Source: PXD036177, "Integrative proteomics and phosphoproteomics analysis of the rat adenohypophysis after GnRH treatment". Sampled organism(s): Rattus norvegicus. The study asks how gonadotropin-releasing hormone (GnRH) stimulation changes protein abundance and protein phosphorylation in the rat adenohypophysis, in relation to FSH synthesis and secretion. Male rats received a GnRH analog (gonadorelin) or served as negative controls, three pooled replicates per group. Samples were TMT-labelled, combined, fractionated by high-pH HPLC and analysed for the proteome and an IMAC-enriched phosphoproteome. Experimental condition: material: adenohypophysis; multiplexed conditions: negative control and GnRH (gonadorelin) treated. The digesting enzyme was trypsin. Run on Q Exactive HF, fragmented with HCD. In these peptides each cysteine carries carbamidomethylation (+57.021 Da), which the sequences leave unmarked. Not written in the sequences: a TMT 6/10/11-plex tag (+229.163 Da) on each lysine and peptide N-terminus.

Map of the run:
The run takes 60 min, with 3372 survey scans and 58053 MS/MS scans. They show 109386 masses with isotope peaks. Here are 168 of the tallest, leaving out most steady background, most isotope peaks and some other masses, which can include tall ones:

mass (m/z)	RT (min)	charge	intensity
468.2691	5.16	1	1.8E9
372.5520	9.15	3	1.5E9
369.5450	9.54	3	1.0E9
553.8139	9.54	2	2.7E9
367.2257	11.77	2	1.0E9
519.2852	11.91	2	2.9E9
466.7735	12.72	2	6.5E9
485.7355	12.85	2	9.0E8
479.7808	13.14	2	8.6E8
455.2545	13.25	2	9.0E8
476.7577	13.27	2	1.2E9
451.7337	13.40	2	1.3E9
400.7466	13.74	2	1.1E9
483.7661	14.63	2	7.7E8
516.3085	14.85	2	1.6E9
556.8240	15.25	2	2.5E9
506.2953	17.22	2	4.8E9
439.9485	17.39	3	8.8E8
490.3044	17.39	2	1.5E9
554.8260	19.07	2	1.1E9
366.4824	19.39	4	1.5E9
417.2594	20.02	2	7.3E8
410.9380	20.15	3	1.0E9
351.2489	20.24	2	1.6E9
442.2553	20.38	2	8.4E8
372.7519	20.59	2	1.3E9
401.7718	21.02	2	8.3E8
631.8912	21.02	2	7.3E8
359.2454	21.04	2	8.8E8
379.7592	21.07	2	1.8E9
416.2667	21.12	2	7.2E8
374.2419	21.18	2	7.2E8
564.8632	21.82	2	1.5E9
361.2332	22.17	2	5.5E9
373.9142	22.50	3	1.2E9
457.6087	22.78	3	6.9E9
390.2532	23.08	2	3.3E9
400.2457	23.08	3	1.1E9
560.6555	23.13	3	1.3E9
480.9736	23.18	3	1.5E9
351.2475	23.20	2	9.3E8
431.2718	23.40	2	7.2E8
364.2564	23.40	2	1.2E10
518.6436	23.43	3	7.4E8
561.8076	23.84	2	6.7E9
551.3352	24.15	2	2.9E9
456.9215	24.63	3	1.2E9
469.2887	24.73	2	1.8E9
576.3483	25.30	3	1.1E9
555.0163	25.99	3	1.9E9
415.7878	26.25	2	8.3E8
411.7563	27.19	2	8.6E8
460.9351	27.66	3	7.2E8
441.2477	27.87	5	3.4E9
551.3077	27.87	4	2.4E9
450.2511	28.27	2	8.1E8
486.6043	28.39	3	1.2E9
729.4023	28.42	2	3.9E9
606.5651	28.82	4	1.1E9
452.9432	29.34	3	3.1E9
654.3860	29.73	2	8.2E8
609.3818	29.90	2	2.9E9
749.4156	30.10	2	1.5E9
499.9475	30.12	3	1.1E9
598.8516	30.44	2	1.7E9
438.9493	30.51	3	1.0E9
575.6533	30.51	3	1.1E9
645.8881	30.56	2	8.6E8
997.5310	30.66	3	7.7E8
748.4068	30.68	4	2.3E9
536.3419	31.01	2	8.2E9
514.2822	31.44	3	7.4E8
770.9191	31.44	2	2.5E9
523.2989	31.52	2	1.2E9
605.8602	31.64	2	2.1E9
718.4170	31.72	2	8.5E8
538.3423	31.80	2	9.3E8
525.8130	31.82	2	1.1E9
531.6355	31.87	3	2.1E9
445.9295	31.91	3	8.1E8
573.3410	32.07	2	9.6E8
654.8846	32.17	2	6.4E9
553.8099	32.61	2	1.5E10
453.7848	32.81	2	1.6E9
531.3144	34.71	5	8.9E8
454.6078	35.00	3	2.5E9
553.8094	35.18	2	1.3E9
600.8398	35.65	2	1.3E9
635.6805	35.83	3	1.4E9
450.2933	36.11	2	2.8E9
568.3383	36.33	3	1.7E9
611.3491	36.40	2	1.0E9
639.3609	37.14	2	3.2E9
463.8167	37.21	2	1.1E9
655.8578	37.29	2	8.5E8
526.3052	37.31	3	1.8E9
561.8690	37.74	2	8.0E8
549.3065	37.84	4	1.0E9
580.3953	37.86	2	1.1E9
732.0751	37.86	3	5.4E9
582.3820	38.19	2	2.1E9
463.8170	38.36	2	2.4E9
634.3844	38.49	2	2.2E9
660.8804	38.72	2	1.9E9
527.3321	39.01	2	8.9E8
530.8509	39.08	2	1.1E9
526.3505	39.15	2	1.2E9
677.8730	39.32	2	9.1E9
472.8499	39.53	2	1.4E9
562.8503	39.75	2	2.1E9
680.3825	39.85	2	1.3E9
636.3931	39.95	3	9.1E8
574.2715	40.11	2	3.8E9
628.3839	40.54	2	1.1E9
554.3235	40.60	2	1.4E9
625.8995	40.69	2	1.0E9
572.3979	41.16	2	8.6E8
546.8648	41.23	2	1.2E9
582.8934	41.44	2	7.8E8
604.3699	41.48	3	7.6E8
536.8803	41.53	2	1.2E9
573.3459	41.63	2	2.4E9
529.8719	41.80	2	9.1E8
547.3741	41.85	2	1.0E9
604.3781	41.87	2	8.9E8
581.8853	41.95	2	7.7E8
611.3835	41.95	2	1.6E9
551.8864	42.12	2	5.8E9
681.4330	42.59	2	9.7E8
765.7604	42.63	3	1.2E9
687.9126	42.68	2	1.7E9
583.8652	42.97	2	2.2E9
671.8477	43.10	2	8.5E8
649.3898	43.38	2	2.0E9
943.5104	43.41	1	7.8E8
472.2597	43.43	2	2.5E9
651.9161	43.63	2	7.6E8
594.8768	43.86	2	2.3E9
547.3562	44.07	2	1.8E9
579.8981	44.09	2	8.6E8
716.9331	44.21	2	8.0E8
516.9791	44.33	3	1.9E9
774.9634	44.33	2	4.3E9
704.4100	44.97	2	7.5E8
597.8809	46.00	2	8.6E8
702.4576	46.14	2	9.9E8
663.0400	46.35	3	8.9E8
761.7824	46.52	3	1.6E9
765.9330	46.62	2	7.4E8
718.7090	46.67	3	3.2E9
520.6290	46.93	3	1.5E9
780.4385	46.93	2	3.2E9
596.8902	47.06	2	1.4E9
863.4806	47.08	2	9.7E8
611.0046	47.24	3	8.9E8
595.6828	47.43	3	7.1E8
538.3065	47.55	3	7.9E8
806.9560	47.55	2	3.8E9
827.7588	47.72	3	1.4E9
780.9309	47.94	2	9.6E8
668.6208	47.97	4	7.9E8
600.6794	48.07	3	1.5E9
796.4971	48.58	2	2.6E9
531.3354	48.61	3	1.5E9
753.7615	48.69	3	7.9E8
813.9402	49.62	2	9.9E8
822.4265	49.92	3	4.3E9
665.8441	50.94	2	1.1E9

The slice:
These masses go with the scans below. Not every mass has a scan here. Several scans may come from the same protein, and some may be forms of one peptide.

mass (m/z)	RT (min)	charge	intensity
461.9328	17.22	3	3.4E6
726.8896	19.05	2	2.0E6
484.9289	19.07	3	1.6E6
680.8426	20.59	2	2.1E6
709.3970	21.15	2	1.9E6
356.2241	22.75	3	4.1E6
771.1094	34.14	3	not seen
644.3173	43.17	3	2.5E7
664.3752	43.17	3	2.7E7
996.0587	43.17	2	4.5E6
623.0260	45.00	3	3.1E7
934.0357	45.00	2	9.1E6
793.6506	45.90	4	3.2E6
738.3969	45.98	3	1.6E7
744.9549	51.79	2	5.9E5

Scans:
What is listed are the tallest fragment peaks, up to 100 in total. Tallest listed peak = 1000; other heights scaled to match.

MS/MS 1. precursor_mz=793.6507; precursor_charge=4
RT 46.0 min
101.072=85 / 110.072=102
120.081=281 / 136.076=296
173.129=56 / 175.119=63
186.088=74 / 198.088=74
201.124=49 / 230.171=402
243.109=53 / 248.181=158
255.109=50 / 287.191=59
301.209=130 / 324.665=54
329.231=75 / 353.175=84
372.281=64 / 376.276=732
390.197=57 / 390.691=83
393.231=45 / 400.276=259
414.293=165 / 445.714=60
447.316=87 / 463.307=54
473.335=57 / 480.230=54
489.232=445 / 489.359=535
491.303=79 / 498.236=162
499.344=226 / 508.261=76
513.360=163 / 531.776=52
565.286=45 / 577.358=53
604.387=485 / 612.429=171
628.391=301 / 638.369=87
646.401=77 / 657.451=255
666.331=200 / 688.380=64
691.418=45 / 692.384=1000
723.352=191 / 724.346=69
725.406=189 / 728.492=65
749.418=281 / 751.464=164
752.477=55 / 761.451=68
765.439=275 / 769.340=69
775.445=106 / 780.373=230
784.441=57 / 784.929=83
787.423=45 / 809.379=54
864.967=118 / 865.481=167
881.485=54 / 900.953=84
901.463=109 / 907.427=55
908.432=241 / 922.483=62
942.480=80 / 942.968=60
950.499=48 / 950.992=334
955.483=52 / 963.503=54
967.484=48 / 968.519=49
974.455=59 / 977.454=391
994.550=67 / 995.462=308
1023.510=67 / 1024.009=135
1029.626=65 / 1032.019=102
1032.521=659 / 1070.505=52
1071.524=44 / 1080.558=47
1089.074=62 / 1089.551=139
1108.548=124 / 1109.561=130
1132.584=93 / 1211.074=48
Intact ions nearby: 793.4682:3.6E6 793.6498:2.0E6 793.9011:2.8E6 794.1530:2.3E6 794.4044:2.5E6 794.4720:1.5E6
What it could be: {"YN[Deamidated]GTGGQSIYGDKFDDENFDLK": "98%"}
From: E3 SUMO-protein ligase RanBP2 (Ranbp2, A0A8I5YC36)
Ions assigned: 101.072 = imm Q, 120.081 = imm F, 136.076 = imm Y, 173.129 = int SI-CO, 186.088 = int GQ, 201.124 = int SI, 230.171 = tag ion, 243.109 = int GGQ, 376.276 = y1, 393.231 = b1, 489.359 = y2, 508.261 = b2, 565.286 = b3, 604.387 = y3, 666.331 = b4, 723.352 = b5, 751.464 = y4, 780.373 = b6, 864.967 = y10^2, 900.953 = b13^2, 908.432 = b7, 922.483 = y11^2, 942.480 = y12-NH3^2, 950.992 = y12^2, 977.454 = b8-H2O, 994.550 = y6, 995.462 = b8, 1023.510 = b15-NH3^2, 1024.009 = y13-NH3^2, 1032.019 = b15^2, 1032.521 = y13^2, 1080.558 = y14-NH3^2, 1089.074 = y14^2, 1108.548 = b9, 1109.561 = y7, 1132.584 = y15^2, 1211.074 = b18^2

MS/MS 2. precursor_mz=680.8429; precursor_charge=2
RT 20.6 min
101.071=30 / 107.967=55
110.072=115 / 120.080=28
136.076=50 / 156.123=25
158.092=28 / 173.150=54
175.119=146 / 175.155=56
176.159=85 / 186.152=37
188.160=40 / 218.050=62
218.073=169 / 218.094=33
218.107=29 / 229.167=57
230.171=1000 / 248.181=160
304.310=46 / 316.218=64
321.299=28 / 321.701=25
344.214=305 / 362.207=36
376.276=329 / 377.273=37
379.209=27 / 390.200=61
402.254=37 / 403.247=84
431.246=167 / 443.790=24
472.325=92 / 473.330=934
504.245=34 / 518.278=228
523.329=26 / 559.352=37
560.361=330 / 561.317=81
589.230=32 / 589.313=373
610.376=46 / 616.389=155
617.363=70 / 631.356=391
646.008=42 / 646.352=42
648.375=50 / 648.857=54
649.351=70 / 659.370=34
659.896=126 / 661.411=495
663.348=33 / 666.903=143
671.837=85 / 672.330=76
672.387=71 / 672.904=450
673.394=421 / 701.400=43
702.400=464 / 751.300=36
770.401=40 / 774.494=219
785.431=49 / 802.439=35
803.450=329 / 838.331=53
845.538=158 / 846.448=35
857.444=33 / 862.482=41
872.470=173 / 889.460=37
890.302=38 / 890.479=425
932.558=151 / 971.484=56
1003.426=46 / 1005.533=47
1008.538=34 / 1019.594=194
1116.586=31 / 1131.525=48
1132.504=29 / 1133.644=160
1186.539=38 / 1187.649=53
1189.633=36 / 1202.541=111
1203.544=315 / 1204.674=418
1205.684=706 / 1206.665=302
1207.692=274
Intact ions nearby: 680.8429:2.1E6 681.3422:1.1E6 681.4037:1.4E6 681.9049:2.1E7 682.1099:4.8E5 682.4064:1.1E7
What it could be: {"CNSCSFK": "70%"}
From: E3 SUMO-protein ligase RanBP2 (Ranbp2, A0A8I5YC36), if the peptide is right
Ions assigned: 120.080 = imm F, 230.171 = tag ion, 362.207 = a1, 376.276 = y1, 390.200 = b1, 504.245 = b2, 610.376 = y3, 671.837 = precursor-H2O^2, 672.330 = precursor-NH3^2, 751.300 = b4, 770.401 = y4, 838.331 = b5, 857.444 = y5, 971.484 = y6

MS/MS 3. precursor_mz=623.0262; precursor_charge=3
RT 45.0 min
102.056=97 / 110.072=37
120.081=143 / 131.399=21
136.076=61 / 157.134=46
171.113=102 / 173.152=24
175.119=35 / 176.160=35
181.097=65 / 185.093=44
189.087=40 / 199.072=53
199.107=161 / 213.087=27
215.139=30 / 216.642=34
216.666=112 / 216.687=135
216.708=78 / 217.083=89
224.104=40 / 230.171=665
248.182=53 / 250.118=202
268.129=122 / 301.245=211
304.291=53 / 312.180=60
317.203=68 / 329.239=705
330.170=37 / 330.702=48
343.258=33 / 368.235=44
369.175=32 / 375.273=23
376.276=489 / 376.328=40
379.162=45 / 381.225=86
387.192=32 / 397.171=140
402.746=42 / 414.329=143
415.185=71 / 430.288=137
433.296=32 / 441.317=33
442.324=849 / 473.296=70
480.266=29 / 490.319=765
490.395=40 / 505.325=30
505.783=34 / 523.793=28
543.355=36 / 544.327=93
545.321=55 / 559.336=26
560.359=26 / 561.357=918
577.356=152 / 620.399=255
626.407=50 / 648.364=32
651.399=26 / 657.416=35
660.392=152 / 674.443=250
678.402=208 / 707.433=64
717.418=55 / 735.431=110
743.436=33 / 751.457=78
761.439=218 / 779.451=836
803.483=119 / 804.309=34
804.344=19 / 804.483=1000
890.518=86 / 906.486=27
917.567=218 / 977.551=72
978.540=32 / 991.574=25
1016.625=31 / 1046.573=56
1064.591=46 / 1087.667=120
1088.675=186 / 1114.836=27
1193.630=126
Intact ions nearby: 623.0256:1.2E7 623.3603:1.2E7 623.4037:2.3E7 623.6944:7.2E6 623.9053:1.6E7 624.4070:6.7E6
What it could be: {"SIFTTPTSELANK": "99%"}
From: E3 SUMO-protein ligase RanBP2 (Ranbp2, A0A8I5YC36)
Ions assigned: 102.056 = imm E, 120.081 = imm F, 230.171 = tag ion, 317.203 = b1, 376.276 = y1, 387.192 = int TPTS, 415.185 = int PTSE, 430.288 = b2, 473.296 = y2-NH3, 490.319 = y2, 544.327 = y3-NH3, 561.357 = y3, 577.356 = b3, 657.416 = y4-NH3, 660.392 = b4-H2O, 674.443 = y4, 678.402 = b4, 751.457 = a5, 761.439 = b5-H2O, 779.451 = b5, 803.483 = y5, 890.518 = y6, 977.551 = b7, 991.574 = y7, 1046.573 = b8-H2O, 1064.591 = b8, 1193.630 = b9

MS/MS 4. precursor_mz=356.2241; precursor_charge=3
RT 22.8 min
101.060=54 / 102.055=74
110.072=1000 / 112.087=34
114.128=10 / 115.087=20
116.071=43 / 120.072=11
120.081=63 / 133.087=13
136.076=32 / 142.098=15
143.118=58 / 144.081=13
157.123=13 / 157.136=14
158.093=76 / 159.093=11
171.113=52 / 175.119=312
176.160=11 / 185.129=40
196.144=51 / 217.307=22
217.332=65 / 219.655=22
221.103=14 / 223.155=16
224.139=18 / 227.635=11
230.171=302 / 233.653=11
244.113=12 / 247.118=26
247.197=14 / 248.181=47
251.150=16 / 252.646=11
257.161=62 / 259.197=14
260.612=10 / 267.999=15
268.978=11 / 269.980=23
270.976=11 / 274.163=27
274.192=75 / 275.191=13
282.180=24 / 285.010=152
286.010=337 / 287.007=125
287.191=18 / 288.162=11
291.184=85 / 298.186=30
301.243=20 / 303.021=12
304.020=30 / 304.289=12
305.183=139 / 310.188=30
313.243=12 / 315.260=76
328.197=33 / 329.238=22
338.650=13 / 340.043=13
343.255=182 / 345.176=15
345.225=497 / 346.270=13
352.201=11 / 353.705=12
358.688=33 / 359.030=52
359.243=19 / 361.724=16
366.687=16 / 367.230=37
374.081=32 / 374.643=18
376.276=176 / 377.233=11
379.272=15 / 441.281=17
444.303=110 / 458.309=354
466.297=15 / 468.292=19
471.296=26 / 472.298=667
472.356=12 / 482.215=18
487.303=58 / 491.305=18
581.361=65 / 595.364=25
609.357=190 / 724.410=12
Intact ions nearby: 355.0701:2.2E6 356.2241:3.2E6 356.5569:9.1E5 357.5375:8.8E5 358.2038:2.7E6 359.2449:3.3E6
What it could be: {"IEHLAVR": "95%", "LEHLAVR": "5%"}
These differ only by I and L, which have the same mass.
From: E3 SUMO-protein ligase RanBP2 (Ranbp2, A0A8I5YC36)
Ions assigned (first sequence): 102.055 = imm E, 110.072 = imm H, 112.087 = imm R-NH3, 143.118 = int AV-CO, 157.136 = int LA-CO, 158.093 = y1-NH3, 171.113 = int AV, 175.119 = y1, 185.129 = int LA, 223.155 = int HL-CO, 230.171 = tag ion, 251.150 = int HL, 257.161 = y2-NH3, 298.186 = y5^2, 305.183 = b3^2, 315.260 = a1, 328.197 = y3-NH3, 343.255 = b1, 345.225 = y3, 353.705 = y6-H2O^2, 361.724 = b4^2, 441.281 = y4-NH3, 444.303 = a2, 458.309 = y4, 472.298 = b2, 581.361 = a3, 595.364 = y5, 609.357 = b3, 724.410 = y6

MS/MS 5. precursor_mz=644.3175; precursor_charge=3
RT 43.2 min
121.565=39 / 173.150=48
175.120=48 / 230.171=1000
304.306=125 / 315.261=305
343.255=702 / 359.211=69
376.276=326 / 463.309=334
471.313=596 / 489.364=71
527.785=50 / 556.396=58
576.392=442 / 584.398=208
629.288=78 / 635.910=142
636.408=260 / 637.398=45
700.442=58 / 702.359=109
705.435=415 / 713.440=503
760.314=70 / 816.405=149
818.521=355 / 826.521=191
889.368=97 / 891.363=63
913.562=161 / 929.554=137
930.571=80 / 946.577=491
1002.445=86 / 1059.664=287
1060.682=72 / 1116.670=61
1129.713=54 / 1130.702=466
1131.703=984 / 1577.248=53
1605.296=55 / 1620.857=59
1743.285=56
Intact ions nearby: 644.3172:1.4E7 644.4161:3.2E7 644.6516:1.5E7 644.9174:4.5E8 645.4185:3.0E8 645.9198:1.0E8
What it could be: {"GETGQNLLEMMAHDR": "85%"}
From: E3 SUMO-protein ligase RanBP2 (Ranbp2, A0A8I5YC36)
Ions assigned: 175.120 = y1, 230.171 = tag ion, 629.288 = y5, 702.359 = b5, 760.314 = y6, 816.405 = b6, 889.368 = y7, 1002.445 = y8
Another precursor seems to contribute: LQLELSK, charge 2, m/z 644.92; its peaks: 376.276 = y1, 463.309 = y2, 471.313 = b2, 576.392 = y3, 584.398 = b3, 705.435 = y4, 713.440 = b4, 818.521 = y5, 826.521 = b5, 913.562 = b6, 946.577 = y6

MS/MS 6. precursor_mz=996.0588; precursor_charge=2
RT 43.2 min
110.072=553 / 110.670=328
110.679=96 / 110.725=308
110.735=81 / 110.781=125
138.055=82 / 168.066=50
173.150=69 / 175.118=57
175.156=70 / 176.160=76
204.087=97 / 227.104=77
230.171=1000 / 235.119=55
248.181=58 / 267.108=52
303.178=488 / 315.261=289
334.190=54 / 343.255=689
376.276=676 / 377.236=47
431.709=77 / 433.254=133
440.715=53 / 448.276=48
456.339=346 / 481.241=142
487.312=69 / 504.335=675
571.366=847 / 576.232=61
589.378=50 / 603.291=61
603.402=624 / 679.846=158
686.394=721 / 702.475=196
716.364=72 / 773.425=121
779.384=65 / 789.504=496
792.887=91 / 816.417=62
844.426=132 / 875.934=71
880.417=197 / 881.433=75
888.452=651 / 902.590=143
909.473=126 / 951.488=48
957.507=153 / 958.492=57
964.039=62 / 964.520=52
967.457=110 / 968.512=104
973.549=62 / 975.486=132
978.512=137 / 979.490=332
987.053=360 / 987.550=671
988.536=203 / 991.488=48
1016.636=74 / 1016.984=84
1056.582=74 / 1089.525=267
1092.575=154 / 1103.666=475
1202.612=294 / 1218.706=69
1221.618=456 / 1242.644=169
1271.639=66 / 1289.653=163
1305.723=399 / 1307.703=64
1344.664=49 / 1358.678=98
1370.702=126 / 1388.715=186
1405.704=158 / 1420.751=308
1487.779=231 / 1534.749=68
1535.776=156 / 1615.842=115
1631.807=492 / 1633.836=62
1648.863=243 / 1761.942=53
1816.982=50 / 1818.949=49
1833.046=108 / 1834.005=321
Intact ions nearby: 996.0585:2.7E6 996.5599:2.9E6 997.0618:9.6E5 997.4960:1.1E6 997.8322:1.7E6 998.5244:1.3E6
What it could be: {"ILDDSDSNISVVQK": "99%"}
From: E3 SUMO-protein ligase RanBP2 (Ranbp2, A0A8I5YC36)
Ions assigned: 230.171 = tag ion, 315.261 = a1, 343.255 = b1, 376.276 = y1, 456.339 = b2, 487.312 = y2-NH3, 504.335 = y2, 571.366 = b3, 603.402 = y3, 686.394 = b4, 702.475 = y4, 773.425 = b5, 789.504 = y5, 816.417 = y13-NH3^2, 888.452 = b6, 902.590 = y6, 975.486 = b7, 987.053 = precursor-H2O^2, 987.550 = precursor-NH3^2, 1016.636 = y7, 1089.525 = b8, 1103.666 = y8, 1202.612 = b9, 1271.639 = b10-H2O, 1289.653 = b10, 1305.723 = y10, 1370.702 = b11-H2O, 1388.715 = b11, 1420.751 = y11, 1487.779 = b12, 1535.776 = y12, 1615.842 = b13, 1648.863 = y13

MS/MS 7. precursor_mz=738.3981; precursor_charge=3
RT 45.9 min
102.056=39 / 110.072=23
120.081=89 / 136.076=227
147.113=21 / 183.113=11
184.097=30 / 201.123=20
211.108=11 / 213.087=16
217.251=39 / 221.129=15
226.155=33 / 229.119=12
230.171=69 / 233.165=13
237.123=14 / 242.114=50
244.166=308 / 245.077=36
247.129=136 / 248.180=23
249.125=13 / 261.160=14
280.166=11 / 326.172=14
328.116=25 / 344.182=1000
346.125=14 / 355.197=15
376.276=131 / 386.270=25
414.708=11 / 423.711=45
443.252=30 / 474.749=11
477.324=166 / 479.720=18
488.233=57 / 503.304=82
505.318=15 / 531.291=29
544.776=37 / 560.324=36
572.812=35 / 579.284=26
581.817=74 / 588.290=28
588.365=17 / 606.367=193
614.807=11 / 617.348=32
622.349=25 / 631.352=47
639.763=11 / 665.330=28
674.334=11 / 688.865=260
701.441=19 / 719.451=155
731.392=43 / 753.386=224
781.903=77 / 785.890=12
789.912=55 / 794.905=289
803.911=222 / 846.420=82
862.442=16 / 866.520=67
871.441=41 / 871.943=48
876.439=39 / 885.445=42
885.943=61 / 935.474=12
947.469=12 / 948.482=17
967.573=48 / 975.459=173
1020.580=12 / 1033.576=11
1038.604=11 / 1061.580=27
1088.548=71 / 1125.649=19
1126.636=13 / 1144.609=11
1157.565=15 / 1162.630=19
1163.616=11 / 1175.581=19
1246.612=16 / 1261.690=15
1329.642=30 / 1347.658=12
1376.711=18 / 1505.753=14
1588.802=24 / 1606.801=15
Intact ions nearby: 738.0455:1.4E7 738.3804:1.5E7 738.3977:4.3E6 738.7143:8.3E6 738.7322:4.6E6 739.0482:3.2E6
What it could be: {"SSVGGNDELSATFLETK": "99%"}
From: E3 SUMO-protein ligase RanBP2 (Ranbp2, A0A8I5YC36)
Ions assigned: 102.056 = imm E, 120.081 = imm F, 230.171 = tag ion, 326.172 = int LET-H2O, 344.182 = int LET, 376.276 = y1, 477.324 = y2, 503.304 = b3, 560.324 = b4, 606.367 = y3, 617.348 = b5, 701.441 = y4-H2O, 719.451 = y4, 731.392 = b6, 789.912 = y12-H2O^2, 846.420 = b7, 866.520 = y5, 947.469 = a8, 967.573 = y6, 975.459 = b8, 1038.604 = y7, 1088.548 = b9, 1125.649 = y8, 1157.565 = b10-H2O, 1175.581 = b10, 1246.612 = b11, 1329.642 = b12-H2O, 1347.658 = b12

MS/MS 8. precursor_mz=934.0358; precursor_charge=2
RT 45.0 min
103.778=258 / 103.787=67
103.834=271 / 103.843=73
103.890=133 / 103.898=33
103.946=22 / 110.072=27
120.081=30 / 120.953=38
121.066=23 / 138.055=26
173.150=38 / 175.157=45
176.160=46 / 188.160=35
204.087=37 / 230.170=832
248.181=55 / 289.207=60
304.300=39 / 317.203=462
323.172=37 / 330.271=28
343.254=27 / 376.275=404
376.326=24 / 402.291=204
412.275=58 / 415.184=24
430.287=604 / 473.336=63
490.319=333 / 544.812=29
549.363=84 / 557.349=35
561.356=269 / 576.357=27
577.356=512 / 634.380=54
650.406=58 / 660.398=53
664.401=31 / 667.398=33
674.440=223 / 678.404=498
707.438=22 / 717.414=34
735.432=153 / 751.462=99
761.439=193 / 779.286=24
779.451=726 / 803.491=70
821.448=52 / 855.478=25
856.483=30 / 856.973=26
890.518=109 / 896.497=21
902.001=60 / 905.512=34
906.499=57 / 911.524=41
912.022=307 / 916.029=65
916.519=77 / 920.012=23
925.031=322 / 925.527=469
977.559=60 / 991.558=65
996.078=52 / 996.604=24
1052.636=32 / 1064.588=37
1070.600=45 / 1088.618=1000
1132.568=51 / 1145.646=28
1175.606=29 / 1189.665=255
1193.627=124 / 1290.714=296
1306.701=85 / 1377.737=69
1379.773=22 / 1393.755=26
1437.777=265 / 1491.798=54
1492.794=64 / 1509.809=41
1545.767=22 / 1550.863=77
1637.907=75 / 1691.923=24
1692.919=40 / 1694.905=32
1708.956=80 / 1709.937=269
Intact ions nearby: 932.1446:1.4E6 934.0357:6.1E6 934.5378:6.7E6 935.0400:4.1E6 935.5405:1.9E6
Same neutral mass as scan 3, at another charge and at about the same time. Recurring here: that scan's b9, y1, y2, y3, y4, y5, y6 and y7.
What it could be: {"SIFTTPTSELANK": "99%"}
From: E3 SUMO-protein ligase RanBP2 (Ranbp2, A0A8I5YC36)
Ions assigned: 120.081 = imm F, 230.170 = tag ion, 289.207 = a1, 317.203 = b1, 376.275 = y1, 402.291 = a2, 412.275 = b2-H2O, 415.184 = int PTSE, 430.287 = b2, 490.319 = y2, 544.812 = y8^2, 549.363 = a3, 561.356 = y3, 577.356 = b3, 650.406 = a4, 660.398 = b4-H2O, 674.440 = y4, 678.404 = b4, 761.439 = b5-H2O, 779.451 = b5, 803.491 = y5, 890.518 = y6, 925.031 = precursor-H2O^2, 925.527 = precursor-NH3^2, 977.559 = b7, 991.558 = y7, 1064.588 = b8, 1070.600 = y8-H2O, 1088.618 = y8, 1175.606 = b9-H2O, 1189.665 = y9, 1193.627 = b9, 1290.714 = y10, 1306.701 = b10, 1377.737 = b11, 1437.777 = y11, 1491.798 = b12, 1492.794 = b12 iso1, 1550.863 = y12

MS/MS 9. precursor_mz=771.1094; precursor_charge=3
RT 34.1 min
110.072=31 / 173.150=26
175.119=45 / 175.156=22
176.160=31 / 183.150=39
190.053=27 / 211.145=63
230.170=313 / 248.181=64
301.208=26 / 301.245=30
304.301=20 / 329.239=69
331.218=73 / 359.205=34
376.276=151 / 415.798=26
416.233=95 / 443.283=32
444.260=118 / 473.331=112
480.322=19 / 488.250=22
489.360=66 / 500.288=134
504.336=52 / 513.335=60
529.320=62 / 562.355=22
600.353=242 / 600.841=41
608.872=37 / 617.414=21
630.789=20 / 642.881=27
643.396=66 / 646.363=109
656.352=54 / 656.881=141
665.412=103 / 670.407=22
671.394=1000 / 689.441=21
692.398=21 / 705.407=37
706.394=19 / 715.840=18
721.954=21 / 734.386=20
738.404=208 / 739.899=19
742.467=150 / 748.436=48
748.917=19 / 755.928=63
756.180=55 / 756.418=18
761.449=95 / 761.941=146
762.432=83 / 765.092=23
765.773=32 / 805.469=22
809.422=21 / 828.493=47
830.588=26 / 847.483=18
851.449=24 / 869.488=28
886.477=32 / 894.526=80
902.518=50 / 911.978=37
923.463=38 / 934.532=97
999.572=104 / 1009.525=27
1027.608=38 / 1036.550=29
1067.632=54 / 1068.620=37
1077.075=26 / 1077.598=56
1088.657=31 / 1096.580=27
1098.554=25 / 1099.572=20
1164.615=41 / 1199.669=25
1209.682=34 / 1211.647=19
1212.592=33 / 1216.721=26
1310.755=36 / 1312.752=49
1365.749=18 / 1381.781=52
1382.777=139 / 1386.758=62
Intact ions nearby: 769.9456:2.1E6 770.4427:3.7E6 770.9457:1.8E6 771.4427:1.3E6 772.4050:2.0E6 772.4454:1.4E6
What it could be: {"VDPDKGELPPNSDIK": "99%"}
From: E3 SUMO-protein ligase RanBP2 (Ranbp2, A0A8I5YC36)
Ions assigned: 230.170 = tag ion, 301.245 = a1, 329.239 = b1, 376.276 = y1, 489.360 = y2, 500.288 = y7^2, 656.352 = b4, 656.881 = b8^2, 705.407 = b9^2, 805.469 = y5, 828.493 = y11^2, 902.518 = y6, 911.978 = b13^2, 934.532 = y13^2, 999.572 = y7, 1199.669 = b7, 1312.752 = b8

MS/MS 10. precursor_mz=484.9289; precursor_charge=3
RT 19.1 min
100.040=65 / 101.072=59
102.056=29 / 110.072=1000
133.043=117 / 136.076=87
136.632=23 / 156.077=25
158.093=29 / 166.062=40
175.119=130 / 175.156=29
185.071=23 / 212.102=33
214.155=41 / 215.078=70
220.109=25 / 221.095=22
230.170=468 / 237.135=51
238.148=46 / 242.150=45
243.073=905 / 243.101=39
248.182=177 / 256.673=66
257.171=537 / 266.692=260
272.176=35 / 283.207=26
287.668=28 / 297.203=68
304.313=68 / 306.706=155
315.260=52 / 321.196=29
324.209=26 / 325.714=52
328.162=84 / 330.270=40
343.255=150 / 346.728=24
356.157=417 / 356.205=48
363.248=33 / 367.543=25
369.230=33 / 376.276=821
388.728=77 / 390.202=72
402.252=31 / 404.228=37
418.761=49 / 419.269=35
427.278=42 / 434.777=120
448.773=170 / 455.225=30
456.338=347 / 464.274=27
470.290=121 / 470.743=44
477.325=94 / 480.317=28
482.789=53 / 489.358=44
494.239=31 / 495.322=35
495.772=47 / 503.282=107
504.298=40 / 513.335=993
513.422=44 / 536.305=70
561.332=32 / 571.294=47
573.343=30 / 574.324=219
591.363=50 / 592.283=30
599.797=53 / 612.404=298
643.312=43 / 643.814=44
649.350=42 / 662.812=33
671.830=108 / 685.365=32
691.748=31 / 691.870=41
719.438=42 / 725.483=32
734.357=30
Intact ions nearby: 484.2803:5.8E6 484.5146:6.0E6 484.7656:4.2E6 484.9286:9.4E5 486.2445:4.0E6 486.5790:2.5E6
What it could be: {"CIACQNTK": "90%"}
From: E3 SUMO-protein ligase RanBP2 (Ranbp2, A0A8I5YC36)
Ions assigned: 101.072 = imm Q, 133.043 = imm C(cam), 230.170 = tag ion, 376.276 = y1, 390.202 = b1, 477.325 = y2, 503.282 = b2, 574.324 = b3, 591.363 = y3, 719.438 = y4, 734.357 = b4

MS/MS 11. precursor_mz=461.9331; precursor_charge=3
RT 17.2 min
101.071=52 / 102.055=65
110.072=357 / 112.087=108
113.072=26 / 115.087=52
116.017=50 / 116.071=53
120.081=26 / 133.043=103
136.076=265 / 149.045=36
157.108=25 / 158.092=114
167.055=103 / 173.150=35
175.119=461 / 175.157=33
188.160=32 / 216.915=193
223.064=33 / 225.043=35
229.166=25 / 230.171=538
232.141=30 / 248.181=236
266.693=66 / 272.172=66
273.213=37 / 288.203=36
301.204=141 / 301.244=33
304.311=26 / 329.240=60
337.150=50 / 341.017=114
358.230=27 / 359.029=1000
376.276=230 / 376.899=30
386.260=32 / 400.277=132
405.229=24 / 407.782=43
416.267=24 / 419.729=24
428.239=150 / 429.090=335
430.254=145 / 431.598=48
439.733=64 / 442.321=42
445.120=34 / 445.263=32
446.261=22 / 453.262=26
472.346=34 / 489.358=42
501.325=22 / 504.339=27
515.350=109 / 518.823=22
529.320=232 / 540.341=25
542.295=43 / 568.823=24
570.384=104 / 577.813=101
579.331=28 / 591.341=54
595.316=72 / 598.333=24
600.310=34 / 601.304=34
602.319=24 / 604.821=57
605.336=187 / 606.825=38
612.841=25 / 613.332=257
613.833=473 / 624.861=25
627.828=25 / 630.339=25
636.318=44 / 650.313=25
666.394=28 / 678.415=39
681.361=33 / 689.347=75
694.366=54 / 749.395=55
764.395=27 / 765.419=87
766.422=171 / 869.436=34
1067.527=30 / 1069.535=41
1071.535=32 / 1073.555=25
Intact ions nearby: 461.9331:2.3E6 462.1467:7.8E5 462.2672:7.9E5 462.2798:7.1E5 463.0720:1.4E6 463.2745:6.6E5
What it could be: {"AVECYKR": "99%"}
From: E3 SUMO-protein ligase RanBP2 (Ranbp2, A0A8I5YC36)
Ions assigned: 102.055 = imm E, 112.087 = imm R-NH3, 133.043 = imm C(cam), 136.076 = imm Y, 157.108 = y1-H2O, 158.092 = y1-NH3, 175.119 = y1, 230.171 = tag ion, 266.693 = y2^2, 273.213 = a1, 301.204 = b1, 400.277 = b2, 419.729 = y4-NH3^2, 428.239 = y4^2, 501.325 = a3, 515.350 = y2-NH3, 529.320 = b3, 542.295 = y6^2, 605.336 = b6^2, 678.415 = y3-NH3, 681.361 = int CYK, 689.347 = b4

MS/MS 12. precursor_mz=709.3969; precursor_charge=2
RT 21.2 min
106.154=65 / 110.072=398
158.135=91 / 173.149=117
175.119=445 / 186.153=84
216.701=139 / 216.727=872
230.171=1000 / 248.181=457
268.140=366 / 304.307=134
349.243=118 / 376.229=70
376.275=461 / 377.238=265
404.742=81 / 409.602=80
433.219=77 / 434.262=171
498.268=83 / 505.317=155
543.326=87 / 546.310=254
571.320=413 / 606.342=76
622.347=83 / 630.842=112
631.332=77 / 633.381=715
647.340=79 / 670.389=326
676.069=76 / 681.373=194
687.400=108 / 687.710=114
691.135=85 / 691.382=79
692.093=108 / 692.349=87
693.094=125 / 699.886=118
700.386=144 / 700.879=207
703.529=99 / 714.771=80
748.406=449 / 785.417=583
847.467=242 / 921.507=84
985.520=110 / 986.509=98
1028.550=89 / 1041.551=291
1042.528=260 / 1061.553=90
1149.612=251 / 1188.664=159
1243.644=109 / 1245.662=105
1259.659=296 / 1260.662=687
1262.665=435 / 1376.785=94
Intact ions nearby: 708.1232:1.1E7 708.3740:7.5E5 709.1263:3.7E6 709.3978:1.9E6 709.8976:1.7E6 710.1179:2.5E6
What it could be: {"FGHVDQEK": "99%"}
From: E3 SUMO-protein ligase RanBP2 (Ranbp2, A0A8I5YC36)
Ions assigned: 110.072 = imm H, 230.171 = tag ion, 349.243 = a1, 376.275 = y1, 377.238 = b1, 434.262 = b2, 505.317 = y2, 543.326 = a3, 571.320 = b3, 633.381 = y3, 670.389 = b4, 700.386 = precursor-H2O^2, 700.879 = precursor-NH3^2, 748.406 = y4, 785.417 = b5, 847.467 = y5, 1041.551 = y7, 1042.528 = b7

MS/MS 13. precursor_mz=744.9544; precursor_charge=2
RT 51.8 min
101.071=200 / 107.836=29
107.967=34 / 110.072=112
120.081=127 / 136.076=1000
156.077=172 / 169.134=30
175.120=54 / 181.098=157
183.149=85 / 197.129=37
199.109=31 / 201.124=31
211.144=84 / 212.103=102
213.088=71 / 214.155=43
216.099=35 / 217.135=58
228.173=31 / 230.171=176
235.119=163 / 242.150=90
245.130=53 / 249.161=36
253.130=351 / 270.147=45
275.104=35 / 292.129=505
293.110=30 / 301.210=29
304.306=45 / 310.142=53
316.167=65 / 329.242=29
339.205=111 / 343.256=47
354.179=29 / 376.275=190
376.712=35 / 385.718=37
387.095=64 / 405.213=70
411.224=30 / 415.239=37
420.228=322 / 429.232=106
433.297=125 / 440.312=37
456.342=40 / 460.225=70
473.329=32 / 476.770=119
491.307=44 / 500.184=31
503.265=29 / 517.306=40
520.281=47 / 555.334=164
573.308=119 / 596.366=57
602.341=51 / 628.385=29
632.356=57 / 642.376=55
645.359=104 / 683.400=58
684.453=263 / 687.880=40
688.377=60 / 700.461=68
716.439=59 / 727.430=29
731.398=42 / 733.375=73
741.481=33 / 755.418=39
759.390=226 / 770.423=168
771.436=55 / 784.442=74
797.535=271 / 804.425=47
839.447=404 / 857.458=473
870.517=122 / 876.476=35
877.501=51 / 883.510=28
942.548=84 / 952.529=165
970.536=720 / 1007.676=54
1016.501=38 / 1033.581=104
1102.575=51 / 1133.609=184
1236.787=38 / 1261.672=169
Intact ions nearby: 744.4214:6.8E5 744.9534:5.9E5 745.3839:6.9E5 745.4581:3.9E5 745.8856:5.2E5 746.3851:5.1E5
What it could be: {"LLLDIPLQTPH": "85%"}
From: E3 SUMO-protein ligase RanBP2 (Ranbp2, A0A8I5YC36)
Ions assigned: 101.071 = imm Q, 110.072 = imm H, 156.077 = y1, 230.171 = tag ion, 235.119 = y2-H2O, 253.130 = y2, 343.256 = b1, 354.179 = y3, 456.342 = b2, 684.453 = b4, 797.535 = b5, 1007.676 = b7, 1033.581 = y9, 1236.787 = b9

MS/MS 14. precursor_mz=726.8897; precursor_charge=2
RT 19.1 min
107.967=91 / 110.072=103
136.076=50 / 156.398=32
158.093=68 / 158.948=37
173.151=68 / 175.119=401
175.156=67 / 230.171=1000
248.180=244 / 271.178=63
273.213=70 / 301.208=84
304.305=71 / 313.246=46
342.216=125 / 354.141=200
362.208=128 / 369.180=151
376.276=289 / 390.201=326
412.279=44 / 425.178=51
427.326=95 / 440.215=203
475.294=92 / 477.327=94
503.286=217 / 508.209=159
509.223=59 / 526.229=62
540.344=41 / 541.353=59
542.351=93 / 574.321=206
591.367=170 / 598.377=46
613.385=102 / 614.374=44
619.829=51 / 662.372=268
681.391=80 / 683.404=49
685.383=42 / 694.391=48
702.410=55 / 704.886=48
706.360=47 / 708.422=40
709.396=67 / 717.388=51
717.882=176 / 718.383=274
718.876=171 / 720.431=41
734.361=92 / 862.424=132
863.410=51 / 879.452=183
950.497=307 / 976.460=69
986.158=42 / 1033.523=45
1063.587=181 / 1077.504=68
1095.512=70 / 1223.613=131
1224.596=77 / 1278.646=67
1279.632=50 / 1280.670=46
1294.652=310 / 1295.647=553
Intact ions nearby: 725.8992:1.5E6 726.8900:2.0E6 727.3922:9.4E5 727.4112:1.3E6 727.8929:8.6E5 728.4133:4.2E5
The same neutral mass as scan 10, at another charge and at about the same time. Shared peaks include that scan's b1, b2, b3, b4, y1, y2 and y3.
What it could be: {"CIACQNTK": "99%"}
From: E3 SUMO-protein ligase RanBP2 (Ranbp2, A0A8I5YC36)
Ions assigned: 230.171 = tag ion, 362.208 = a1, 376.276 = y1, 390.201 = b1, 475.294 = a2, 477.327 = y2, 503.286 = b2, 574.321 = b3, 591.367 = y3, 702.410 = y4-NH3, 706.360 = a4, 717.882 = precursor-H2O^2, 718.383 = precursor-NH3^2, 734.361 = b4, 862.424 = b5, 879.452 = y5, 950.497 = y6, 976.460 = b6, 1063.587 = y7, 1077.504 = b7

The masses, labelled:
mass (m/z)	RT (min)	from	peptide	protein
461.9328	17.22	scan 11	AVECYKR	Ranbp2
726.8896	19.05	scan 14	CIACQNTK	Ranbp2
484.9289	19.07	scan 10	CIACQNTK	Ranbp2
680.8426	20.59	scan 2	CNSCSFK (uncertain)	Ranbp2, if the peptide is right
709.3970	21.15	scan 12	FGHVDQEK	Ranbp2
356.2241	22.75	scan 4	IEHLAVR	Ranbp2
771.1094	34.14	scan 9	VDPDKGELPPNSDIK	Ranbp2
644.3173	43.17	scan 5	GETGQNLLEMMAHDR	Ranbp2
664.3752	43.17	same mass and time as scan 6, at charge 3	ILDDSDSNISVVQK	Ranbp2
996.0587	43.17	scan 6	ILDDSDSNISVVQK	Ranbp2
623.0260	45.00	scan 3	SIFTTPTSELANK	Ranbp2
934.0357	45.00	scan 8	SIFTTPTSELANK	Ranbp2
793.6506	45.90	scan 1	YN[Deamidated]GTGGQSIYGDKFDDENFDLK	Ranbp2
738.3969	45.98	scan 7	SSVGGNDELSATFLETK	Ranbp2
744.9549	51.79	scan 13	LLLDIPLQTPH	Ranbp2

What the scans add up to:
- Scans 1, 3, 4, 5, 6, 7, 8, 9, 10, 11, 12, 13 and 14: 11 peptides of E3 SUMO-protein ligase RanBP2 (Ranbp2, A0A8I5YC36). These scans cover residues 79-85, 271-287, 336-350, 721-734, 1134-1146, 1430-1437, 1735-1742, 2020-2030, 2291-2297, 2448-2462 and 3020-3041 of its 3114 residues. Scan 2 may belong here too.